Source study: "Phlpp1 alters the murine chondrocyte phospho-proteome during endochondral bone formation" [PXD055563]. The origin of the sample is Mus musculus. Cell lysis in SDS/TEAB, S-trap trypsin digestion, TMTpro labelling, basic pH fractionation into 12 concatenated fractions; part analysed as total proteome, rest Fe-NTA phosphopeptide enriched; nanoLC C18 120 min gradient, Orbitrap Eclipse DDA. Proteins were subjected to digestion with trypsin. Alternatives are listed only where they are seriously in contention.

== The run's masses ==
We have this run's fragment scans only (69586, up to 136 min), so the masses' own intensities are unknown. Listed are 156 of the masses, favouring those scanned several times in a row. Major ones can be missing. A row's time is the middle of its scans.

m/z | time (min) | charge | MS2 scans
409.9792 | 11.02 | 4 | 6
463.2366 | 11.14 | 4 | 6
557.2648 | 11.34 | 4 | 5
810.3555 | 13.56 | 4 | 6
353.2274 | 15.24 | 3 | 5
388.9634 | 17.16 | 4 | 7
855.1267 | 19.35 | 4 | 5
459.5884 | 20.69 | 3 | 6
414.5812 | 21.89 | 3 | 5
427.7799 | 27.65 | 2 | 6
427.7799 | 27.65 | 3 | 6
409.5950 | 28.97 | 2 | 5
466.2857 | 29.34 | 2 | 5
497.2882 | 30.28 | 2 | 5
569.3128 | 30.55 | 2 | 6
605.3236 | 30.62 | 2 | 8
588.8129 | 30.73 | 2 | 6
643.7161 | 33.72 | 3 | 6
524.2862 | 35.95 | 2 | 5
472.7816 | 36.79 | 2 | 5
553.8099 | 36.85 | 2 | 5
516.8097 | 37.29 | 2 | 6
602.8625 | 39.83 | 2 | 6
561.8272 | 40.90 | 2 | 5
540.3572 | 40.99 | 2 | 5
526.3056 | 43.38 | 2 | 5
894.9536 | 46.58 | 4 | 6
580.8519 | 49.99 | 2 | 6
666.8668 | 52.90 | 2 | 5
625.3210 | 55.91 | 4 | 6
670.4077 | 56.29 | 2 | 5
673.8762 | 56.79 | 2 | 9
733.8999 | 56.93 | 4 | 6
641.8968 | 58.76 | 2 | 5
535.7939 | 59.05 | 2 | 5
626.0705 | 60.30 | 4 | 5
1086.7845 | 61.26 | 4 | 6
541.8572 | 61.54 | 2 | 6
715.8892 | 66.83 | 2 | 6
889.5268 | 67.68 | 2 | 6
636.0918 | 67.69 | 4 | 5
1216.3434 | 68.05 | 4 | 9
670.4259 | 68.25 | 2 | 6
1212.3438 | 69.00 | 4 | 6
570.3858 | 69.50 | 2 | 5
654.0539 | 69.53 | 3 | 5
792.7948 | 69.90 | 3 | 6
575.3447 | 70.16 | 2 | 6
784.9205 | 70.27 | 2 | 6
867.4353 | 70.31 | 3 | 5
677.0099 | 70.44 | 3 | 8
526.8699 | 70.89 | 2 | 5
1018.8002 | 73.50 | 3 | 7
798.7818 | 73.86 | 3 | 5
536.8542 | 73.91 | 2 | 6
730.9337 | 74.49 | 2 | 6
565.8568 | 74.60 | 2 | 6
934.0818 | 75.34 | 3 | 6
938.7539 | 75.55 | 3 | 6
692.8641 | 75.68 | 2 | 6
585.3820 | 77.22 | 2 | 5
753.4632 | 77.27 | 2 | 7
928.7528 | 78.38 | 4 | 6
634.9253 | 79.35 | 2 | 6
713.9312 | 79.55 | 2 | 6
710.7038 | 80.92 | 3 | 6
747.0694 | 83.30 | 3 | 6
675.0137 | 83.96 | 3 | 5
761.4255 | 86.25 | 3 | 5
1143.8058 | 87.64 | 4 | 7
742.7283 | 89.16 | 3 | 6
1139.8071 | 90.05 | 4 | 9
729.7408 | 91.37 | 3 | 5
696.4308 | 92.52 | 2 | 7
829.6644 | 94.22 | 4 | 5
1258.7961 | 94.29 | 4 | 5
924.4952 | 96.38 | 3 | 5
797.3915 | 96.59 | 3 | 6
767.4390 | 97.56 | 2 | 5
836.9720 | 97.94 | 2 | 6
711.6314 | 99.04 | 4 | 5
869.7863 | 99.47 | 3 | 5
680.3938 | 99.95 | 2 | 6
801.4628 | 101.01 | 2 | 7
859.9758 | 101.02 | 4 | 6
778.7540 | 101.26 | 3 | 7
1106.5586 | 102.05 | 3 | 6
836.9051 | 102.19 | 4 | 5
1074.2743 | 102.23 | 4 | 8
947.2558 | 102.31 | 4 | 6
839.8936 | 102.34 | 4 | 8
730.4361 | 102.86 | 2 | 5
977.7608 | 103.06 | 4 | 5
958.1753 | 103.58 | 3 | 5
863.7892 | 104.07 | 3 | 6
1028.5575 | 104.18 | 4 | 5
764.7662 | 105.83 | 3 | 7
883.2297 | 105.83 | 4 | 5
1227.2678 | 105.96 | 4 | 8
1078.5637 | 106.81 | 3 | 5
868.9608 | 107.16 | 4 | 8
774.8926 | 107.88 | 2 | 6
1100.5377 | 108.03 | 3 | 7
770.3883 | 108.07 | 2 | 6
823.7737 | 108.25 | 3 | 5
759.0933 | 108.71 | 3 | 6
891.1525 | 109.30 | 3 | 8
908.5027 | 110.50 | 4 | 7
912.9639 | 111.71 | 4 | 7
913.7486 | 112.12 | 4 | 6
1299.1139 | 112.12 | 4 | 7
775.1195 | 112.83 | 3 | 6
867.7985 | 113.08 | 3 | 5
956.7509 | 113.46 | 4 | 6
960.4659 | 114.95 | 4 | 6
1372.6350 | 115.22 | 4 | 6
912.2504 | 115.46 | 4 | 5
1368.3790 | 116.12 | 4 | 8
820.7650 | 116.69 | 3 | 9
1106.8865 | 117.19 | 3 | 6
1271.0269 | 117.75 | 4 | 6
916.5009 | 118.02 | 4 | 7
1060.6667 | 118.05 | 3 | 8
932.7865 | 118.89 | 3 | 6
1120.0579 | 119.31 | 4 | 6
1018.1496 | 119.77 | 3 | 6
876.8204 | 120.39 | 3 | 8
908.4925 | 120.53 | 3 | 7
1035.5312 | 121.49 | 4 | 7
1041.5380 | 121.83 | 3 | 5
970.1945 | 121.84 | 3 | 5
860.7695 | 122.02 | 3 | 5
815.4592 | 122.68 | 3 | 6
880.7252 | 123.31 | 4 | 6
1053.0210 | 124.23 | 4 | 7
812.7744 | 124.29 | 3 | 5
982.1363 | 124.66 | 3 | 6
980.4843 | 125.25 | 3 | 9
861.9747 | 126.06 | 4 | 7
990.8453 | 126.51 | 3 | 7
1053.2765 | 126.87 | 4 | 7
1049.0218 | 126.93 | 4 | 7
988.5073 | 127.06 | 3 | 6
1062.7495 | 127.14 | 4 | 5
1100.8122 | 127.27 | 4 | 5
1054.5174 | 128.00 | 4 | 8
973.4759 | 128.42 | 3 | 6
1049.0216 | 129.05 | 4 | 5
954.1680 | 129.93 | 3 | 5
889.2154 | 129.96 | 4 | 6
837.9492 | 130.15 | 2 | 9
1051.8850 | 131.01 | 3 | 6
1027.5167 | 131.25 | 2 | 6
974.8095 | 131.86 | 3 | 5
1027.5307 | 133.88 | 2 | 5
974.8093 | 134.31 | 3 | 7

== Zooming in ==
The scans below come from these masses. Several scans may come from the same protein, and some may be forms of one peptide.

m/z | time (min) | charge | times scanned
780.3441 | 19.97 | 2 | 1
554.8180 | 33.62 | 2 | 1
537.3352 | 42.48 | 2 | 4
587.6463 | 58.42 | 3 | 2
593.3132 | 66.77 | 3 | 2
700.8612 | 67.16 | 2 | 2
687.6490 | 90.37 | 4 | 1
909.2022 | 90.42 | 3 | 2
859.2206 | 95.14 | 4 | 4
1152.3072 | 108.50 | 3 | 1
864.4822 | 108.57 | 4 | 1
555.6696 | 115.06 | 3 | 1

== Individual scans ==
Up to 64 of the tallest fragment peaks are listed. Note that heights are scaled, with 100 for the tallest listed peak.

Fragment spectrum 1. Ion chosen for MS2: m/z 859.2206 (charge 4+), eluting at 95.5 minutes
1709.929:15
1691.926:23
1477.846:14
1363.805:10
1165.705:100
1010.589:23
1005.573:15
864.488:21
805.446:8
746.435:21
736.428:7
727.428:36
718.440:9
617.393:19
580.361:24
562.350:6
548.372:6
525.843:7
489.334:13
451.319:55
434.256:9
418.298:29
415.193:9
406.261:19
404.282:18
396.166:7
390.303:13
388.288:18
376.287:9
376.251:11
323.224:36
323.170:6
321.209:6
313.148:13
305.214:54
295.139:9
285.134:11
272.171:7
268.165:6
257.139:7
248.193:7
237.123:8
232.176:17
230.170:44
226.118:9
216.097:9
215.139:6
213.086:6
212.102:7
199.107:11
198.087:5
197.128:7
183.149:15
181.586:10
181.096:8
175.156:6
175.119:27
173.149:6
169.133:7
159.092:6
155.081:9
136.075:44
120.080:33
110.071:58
Possible identities:
1. [TMTpro]-AK[TMTpro]ELDPTNMTYITNQAAVHFEK[TMTpro] (0.90)
Annotation:
1165.705 → b(5)
110.071 → immonium H
451.319 → y(1)
305.214 → cleaved tag
136.075 → immonium Y
727.428 → y(3)
120.080 → immonium F
580.361 → y(2)
1691.926 → b(10)-H2O
864.488 → y(4)
1709.929 → b(10)
1477.846 → b(8)
313.148 → internal PTN
376.251 → b(1)
199.107 → internal PT
285.134 → internal HF
1363.805 → b(7)
216.097 → internal TN
295.139 → internal PTN-H2O
415.193 → internal TNQA
181.096 → internal PT-H2O
257.139 → internal HF-CO
525.843 → b(4)++
197.128 → internal IT-H2O
213.086 → internal DP
562.350 → y(2)-H2O
215.139 → internal IT
198.087 → internal TN-H2O

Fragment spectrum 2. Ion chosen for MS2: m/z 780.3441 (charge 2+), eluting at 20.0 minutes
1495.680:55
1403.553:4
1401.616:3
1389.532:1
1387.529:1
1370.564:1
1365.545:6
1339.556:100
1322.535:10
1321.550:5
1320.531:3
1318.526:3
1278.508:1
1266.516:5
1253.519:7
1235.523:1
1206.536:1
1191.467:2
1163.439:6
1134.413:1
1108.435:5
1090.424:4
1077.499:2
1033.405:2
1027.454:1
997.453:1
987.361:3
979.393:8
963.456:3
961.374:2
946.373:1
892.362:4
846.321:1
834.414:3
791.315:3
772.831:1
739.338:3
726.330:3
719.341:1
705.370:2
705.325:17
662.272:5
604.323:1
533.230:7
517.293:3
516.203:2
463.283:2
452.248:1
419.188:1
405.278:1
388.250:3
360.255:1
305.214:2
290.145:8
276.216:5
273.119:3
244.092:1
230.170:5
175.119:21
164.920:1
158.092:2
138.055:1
Possible identities:
1. [TMTpro]-M[Oxidation]ESTEENEDR (0.99)
Annotation:
175.119 → y(1)
290.145 → y(2)
979.393 → y(8)
1253.519 → b(8)-NH3
533.230 → y(4)
662.272 → y(5)
1108.435 → y(9)
1090.424 → y(9)-H2O
892.362 → y(7)
791.315 → y(6)
517.293 → b(2)-CH4SO
834.414 → b(5)-CH4SO
963.456 → b(6)-CH4SO
273.119 → y(2)-NH3
158.092 → y(1)-NH3
961.374 → y(8)-H2O
1077.499 → b(7)-CH4SO
305.214 → cleaved tag
705.370 → b(4)-CH4SO
516.203 → y(4)-NH3
419.188 → y(3)
604.323 → b(3)-CH4SO
452.248 → b(1)
1027.454 → b(6)
1206.536 → b(8)-CH4SO

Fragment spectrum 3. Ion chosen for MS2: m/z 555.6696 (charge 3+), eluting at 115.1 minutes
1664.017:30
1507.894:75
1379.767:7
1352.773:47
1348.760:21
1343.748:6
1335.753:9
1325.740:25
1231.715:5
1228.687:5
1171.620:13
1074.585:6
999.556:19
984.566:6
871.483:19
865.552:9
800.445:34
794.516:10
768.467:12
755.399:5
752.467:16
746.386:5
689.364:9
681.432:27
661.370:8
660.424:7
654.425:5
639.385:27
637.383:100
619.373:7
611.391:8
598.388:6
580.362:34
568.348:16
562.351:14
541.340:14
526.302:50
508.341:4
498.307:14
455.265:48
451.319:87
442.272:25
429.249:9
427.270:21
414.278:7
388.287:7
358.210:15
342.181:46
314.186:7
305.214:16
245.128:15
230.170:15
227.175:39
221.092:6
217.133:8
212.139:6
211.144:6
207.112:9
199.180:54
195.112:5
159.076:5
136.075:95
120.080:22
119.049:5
Possible identities:
1. IIIPPFLAYGEK[TMTpro] (0.99)
Annotation:
637.383 → y(3)
136.075 → immonium Y
451.319 → y(1)
199.180 → a(2)
526.302 → internal PPFLA
455.265 → internal IPPF
342.181 → internal PPF
227.175 → b(2)
580.362 → y(2)
800.445 → y(4)
681.432 → b(6)
1325.740 → y(9)
120.080 → immonium F
871.483 → y(5)
305.214 → cleaved tag
358.210 → internal PFL
245.128 → internal PF
562.351 → y(2)-H2O
794.516 → b(7)
865.552 → b(8)
429.249 → internal PFLA
689.364 → internal PPFLAY
217.133 → internal PF-CO
619.373 → y(3)-H2O
211.144 → internal IP
221.092 → internal YG
984.566 → y(6)
1228.687 → y(8)
195.112 → internal PP

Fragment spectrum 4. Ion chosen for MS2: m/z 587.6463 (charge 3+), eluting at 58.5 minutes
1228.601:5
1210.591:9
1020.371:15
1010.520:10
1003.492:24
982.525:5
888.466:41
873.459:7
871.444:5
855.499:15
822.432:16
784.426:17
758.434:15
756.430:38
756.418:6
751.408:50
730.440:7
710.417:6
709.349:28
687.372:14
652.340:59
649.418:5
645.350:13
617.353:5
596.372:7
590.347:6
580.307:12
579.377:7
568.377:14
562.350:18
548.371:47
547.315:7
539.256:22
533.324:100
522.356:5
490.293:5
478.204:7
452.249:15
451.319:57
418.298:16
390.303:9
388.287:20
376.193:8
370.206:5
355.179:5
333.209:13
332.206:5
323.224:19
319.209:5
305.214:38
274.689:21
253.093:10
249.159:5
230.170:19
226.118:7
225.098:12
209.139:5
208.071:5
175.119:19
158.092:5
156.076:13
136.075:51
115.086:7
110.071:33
Possible identities:
1. [TMTpro]-LDPQN[Deamidated]HVLYSNR (0.99)
Annotation:
533.324 → b(2)
652.340 → y(5)
136.075 → immonium Y
751.408 → y(6)
888.466 → y(7)
305.214 → cleaved tag
110.071 → immonium H
1003.492 → y(8)
539.256 → y(4)
175.119 → y(1)
418.298 → b(1)
758.434 → b(4)
225.098 → internal N[Deamidated]H-CO
1010.520 → b(6)
253.093 → internal N[Deamidated]H
390.303 → a(1)
1210.591 → y(10)-H2O
376.193 → y(3)
730.440 → a(4)
478.204 → internal PQN[Deamidated]H
226.118 → internal PQ
873.459 → b(5)
158.092 → y(1)-NH3
982.525 → a(6)
871.444 → y(7)-NH3
1228.601 → y(10)

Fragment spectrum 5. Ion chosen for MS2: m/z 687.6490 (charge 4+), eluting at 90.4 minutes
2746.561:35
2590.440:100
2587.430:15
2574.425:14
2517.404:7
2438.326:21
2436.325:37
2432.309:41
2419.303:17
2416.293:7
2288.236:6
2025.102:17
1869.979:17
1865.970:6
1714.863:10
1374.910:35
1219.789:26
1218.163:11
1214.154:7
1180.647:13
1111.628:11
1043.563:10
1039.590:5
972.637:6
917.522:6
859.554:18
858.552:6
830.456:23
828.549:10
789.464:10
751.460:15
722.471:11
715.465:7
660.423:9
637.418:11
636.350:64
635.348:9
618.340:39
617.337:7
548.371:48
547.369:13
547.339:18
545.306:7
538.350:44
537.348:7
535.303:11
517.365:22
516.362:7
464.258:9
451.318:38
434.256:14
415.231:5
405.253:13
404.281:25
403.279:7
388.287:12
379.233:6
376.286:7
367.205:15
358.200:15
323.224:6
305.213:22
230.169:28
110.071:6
Possible identities:
1. [TMTpro]-ELIEQLQNK[TMTpro]PSDLGTK[TMTpro] and a sodium ion in place of a proton (+21.982 Da), position not fixed by the fragments (0.40)
2. other (0.60)
Annotation:
451.318 → y(1)
305.213 → cleaved tag
547.339 → b(2)
434.256 → b(1)
722.471 → y(4)
1043.563 → y(7)
789.464 → b(4)
660.423 → b(3)
917.522 → b(5)

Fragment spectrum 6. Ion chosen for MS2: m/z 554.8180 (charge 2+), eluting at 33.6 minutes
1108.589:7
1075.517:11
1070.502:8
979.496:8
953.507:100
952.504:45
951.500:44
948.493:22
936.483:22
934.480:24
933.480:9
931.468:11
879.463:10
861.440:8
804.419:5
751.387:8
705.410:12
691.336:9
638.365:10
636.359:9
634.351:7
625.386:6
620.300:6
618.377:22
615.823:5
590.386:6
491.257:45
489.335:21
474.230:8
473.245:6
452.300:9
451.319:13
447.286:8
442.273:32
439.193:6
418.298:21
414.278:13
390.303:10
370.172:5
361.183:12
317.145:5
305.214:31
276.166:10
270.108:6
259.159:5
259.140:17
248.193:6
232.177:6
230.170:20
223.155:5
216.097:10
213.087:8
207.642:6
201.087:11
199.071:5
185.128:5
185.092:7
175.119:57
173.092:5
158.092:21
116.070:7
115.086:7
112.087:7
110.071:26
Possible identities:
1. [TMTpro]-LAESQTR (0.99)
Annotation:
175.119 → y(1)
491.257 → y(4)
305.214 → cleaved tag
618.377 → b(3)
489.335 → b(2)
418.298 → b(1)
158.092 → y(1)-NH3
259.140 → y(2)-NH3
705.410 → b(4)
390.303 → a(1)
276.166 → y(2)
691.336 → y(6)
474.230 → y(4)-NH3
112.087 → immonium R-NH3
620.300 → y(5)
590.386 → a(3)
473.245 → y(4)-H2O
317.145 → internal SQT

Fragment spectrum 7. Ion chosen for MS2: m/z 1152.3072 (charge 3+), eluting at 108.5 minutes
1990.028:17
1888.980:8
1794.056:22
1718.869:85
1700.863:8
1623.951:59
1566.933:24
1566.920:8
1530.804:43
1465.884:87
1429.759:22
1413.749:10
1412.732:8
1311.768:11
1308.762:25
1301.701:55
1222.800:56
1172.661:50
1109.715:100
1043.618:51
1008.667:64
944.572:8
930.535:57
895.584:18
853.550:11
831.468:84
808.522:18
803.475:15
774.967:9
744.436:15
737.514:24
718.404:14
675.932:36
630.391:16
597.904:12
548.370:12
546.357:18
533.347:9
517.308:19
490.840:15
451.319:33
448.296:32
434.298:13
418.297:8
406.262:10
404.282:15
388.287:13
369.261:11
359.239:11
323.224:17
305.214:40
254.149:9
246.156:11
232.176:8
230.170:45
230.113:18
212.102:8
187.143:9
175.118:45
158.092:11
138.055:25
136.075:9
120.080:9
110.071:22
Possible identities:
1. [TMTpro]-K[TMTpro]GTITIQDTGIGMTQEELVSNLGTIAR (0.99)
Annotation:
1109.715 → b(5)
1465.884 → b(8)
1718.869 → y(16)
831.468 → y(8)
1008.667 → b(4)
1623.951 → b(10)
930.535 → y(9)
1222.800 → b(6)
1301.701 → y(12)
1043.618 → y(10)
1172.661 → y(11)
175.118 → y(1)
1530.804 → y(14)
305.214 → cleaved tag
675.932 → b(7)++
448.296 → b(3)++
1566.933 → b(9)
737.514 → b(1)
1794.056 → b(12)
1429.759 → y(13)
517.308 → y(5)
895.584 → b(3)
230.113 → internal TQ
546.357 → b(5)-H2O++
1990.028 → y(19)
630.391 → y(6)
803.475 → b(10)-H2O++
744.436 → y(7)
359.239 → y(3)
158.092 → y(1)-NH3
369.261 → b(1)++
246.156 → y(2)
774.967 → b(9)-H2O++
1888.980 → y(18)
212.102 → internal TQ-H2O
1412.732 → y(13)-NH3
1700.863 → y(16)-H2O

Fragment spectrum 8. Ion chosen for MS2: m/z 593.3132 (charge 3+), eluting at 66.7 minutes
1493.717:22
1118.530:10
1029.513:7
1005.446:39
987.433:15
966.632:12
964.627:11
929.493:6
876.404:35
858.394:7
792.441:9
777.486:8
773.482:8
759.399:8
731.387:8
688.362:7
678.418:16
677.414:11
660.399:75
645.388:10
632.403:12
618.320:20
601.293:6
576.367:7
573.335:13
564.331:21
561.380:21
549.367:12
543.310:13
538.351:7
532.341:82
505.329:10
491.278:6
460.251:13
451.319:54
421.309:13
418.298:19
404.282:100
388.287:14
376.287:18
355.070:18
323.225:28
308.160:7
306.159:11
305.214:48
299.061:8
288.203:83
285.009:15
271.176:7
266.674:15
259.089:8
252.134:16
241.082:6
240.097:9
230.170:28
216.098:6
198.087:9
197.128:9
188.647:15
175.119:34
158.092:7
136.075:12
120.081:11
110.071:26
Possible identities:
1. [TMTpro]-VQQLEEENTDLR (0.99)
Annotation:
404.282 → b(1)
288.203 → y(2)
532.341 → b(2)
660.399 → b(3)
305.214 → cleaved tag
1005.446 → y(8)
876.404 → y(7)
175.119 → y(1)
618.320 → y(5)
376.287 → a(1)
987.433 → y(8)-H2O
632.403 → a(3)
1118.530 → y(9)
198.087 → internal NT-H2O
773.482 → b(4)
271.176 → y(2)-NH3
858.394 → y(7)-H2O
158.092 → y(1)-NH3
216.098 → internal NT
601.293 → y(5)-NH3

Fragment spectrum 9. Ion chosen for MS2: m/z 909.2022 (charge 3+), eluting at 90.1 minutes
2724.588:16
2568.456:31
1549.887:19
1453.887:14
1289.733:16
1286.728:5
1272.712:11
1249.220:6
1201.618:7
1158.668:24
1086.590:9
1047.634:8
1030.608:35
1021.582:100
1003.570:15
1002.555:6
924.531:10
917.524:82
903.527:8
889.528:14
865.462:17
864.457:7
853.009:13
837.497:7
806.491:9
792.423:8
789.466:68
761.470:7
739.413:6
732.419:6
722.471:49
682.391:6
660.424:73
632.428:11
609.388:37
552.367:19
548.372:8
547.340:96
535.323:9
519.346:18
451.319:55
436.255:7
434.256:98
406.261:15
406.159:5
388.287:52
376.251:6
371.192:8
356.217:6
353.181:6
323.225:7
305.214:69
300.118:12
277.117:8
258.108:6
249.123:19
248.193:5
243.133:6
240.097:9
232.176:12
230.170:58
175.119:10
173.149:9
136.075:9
Possible identities:
1. [TMTpro]-ELIEQLQNK[TMTpro]PSDLGTK[TMTpro] (0.99)
Annotation:
1021.582 → y(7)
434.256 → b(1)
547.340 → b(2)
917.524 → b(5)
660.424 → b(3)
305.214 → cleaved tag
789.466 → b(4)
451.319 → y(1)
722.471 → y(4)
609.388 → y(3)
1030.608 → b(6)
1158.668 → b(7)
552.367 → y(2)
519.346 → a(2)
1003.570 → y(7)-H2O
406.261 → a(1)
1453.887 → y(8)
889.528 → a(5)
853.009 → b(9)++
300.118 → internal PSD
632.428 → a(3)
1272.712 → b(8)
924.531 → y(6)
240.097 → internal EQ-H2O
903.527 → precursor-NH3+++
371.192 → internal IEQ
837.497 → y(5)
761.470 → a(4)
258.108 → internal EQ
243.133 → internal IE
732.419 → internal K[TMTpro]PSD
1002.555 → b(12)++
353.181 → internal IEQ-H2O
356.217 → internal LIE

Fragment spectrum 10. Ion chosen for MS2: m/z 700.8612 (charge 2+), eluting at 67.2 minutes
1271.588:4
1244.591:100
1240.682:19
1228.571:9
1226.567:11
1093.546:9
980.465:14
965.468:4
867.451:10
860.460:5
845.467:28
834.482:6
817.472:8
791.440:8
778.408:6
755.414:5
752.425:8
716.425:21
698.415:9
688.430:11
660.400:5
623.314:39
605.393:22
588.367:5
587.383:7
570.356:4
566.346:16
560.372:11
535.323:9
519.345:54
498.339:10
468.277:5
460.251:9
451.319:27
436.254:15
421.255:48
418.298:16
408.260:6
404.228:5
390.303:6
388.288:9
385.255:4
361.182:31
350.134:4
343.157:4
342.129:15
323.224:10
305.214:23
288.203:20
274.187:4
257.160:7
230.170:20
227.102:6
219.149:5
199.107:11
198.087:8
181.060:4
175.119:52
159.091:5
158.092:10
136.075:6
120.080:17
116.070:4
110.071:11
Possible identities:
1. [TMTpro]-MVQN[Deamidated]SDFVR (0.98)
Annotation:
175.119 → y(1)
421.255 → y(3)
623.314 → y(5)
305.214 → cleaved tag
120.080 → immonium F
436.254 → b(1)
980.465 → b(6)
158.092 → y(1)-NH3
535.323 → b(2)
257.160 → y(2)-NH3
408.260 → a(1)
778.408 → b(4)
404.228 → y(3)-NH3
965.468 → y(8)
350.134 → internal SDF
274.187 → y(2)

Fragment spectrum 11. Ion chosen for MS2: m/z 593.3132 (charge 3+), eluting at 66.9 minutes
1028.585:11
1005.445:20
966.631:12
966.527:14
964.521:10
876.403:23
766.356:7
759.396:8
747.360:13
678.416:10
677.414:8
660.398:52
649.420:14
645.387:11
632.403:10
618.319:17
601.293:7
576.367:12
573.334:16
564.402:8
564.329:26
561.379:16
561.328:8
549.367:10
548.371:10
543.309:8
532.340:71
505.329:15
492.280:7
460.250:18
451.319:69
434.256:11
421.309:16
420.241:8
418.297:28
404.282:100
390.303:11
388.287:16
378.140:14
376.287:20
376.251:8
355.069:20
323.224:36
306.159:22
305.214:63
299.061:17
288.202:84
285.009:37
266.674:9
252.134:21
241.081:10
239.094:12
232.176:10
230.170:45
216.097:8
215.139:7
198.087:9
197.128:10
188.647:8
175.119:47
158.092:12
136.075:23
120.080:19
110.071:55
The same precursor as scan 8 and at about the same time. Shared peaks include scan 8's b(1), b(2), b(3), y(1), y(2), y(5), y(7) and y(8).
Possible identities:
1. [TMTpro]-VQQLEEENTDLR (0.99)
Annotation:
404.282 → b(1)
288.202 → y(2)
532.340 → b(2)
305.214 → cleaved tag
660.398 → b(3)
175.119 → y(1)
876.403 → y(7)
376.287 → a(1)
1005.445 → y(8)
618.319 → y(5)
747.360 → y(6)
158.092 → y(1)-NH3
632.403 → a(3)
601.293 → y(5)-NH3

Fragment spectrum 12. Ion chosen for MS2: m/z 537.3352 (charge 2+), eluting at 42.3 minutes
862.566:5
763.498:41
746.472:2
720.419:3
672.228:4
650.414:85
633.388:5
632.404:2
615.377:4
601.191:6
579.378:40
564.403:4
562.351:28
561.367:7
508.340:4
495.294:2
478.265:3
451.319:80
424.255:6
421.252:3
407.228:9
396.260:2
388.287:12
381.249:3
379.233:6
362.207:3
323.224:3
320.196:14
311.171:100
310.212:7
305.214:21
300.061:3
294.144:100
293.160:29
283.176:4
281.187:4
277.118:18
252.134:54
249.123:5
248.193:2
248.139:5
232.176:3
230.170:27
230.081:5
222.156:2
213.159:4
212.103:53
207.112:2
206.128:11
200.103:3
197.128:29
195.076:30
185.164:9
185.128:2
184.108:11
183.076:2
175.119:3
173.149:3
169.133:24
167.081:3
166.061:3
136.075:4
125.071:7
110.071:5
Possible identities:
1. NPVIAQK[TMTpro] (0.98)
Annotation:
294.144 → b(3)-NH3
311.171 → b(3)
650.414 → y(3)
451.319 → y(1)
212.103 → b(2)
763.498 → y(4)
579.378 → y(2)
195.076 → b(2)-NH3
293.160 → b(3)-H2O
197.128 → internal PV
562.351 → y(2)-NH3
169.133 → internal PV-CO
305.214 → cleaved tag
184.108 → a(2)
185.164 → internal VI-CO
407.228 → b(4)-NH3
561.367 → y(2)-H2O
310.212 → internal PVI
424.255 → b(4)
862.566 → y(5)
633.388 → y(3)-NH3
283.176 → a(3)
213.159 → internal VI
381.249 → internal PVIA
478.265 → b(5)-NH3
200.103 → internal AQ
746.472 → y(4)-NH3
185.128 → internal IA
495.294 → b(5)
396.260 → a(4)
632.404 → y(3)-H2O

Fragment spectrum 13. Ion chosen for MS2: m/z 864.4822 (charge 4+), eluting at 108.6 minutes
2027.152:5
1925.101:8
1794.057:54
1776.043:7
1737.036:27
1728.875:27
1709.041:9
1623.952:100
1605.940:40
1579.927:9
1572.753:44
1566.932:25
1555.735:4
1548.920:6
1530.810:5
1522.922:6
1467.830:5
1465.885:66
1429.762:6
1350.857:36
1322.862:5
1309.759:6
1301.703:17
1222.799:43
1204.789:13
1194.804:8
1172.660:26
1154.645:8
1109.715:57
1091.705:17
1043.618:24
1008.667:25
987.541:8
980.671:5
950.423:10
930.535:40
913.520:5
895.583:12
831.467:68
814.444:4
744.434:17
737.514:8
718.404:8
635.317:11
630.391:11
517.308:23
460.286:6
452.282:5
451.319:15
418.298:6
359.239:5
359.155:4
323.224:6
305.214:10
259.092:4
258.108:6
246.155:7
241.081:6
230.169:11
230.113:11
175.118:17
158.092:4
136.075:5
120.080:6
The same neutral mass as scan 7, in a different charge state and at about the same time. The peaks in common include scan 7's y(7), y(8), y(9), y(10), y(11), y(12), y(13) and y(14).
Possible identities:
1. [TMTpro]-K[TMTpro]GTITIQDTGIGMTQEELVSNLGTIAR (0.99)
Annotation:
1623.952 → b(10)
831.467 → y(8)
1465.885 → b(8)
1109.715 → b(5)
1794.057 → b(12)
1222.799 → b(6)
930.535 → y(9)
1605.940 → b(10)-H2O
1350.857 → b(7)
1737.036 → b(11)
1172.660 → y(11)
1008.667 → b(4)
1566.932 → b(9)
1043.618 → y(10)
517.308 → y(5)
744.434 → y(7)
1301.703 → y(12)
175.118 → y(1)
1091.705 → b(5)-H2O
1204.789 → b(6)-H2O
895.583 → b(3)
630.391 → y(6)
230.113 → internal TQ
305.214 → cleaved tag
1709.041 → a(11)
1194.804 → a(6)
1154.645 → y(11)-H2O
737.514 → b(1)
1925.101 → b(13)
246.155 → y(2)
1776.043 → b(12)-H2O
1548.920 → b(9)-H2O
241.081 → internal EE-H2O
460.286 → y(4)
258.108 → internal QE
1429.762 → y(13)
1530.810 → y(14)
1322.862 → a(7)
359.239 → y(3)
980.671 → a(4)
259.092 → internal EE
359.155 → internal TQE
814.444 → y(8)-NH3
158.092 → y(1)-NH3

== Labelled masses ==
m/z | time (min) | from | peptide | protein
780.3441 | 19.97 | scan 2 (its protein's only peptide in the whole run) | [TMTpro]-M[Oxidation]ESTEENEDR | Pml (rests on one peptide)
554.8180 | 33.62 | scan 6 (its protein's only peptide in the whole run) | [TMTpro]-LAESQTR | Bloc1s3 (rests on one peptide)
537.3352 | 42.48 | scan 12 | NPVIAQK[TMTpro] | Stip1
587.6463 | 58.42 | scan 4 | [TMTpro]-LDPQN[Deamidated]HVLYSNR | Stip1
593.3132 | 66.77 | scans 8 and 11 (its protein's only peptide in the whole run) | [TMTpro]-VQQLEEENTDLR | Rab11fip4 (rests on one peptide)
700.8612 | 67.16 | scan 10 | [TMTpro]-MVQN[Deamidated]SDFVR | Fkbp10
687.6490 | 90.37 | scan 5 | [TMTpro]-ELIEQLQNK[TMTpro]PSDLGTK[TMTpro] + a sodium ion in place of a proton (+21.982 Da) (site open) (only a guess) | Stip1, if the peptide is right
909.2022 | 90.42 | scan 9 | [TMTpro]-ELIEQLQNK[TMTpro]PSDLGTK[TMTpro] | Stip1
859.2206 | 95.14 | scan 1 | [TMTpro]-AK[TMTpro]ELDPTNMTYITNQAAVHFEK[TMTpro] | Stip1
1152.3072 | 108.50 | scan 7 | [TMTpro]-K[TMTpro]GTITIQDTGIGMTQEELVSNLGTIAR | Trap1
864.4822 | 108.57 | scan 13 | [TMTpro]-K[TMTpro]GTITIQDTGIGMTQEELVSNLGTIAR | Trap1
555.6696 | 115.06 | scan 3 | IIIPPFLAYGEK[TMTpro] | Fkbp10

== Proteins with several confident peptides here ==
- Scans 1, 4, 9 and 12: 4 peptides of Stress-induced-phosphoprotein 1 (Stip1, Q60864). These scans cover residues 33-44, 154-169, 251-272 and 524-530 of its 543 residues. Scan 5 may belong here too.
- Scans 3 and 10: 2 peptides of Peptidyl-prolyl cis-trans isomerase FKBP10 (Fkbp10, Q61576). These scans cover residues 169-177 and 228-239 of its 581 residues.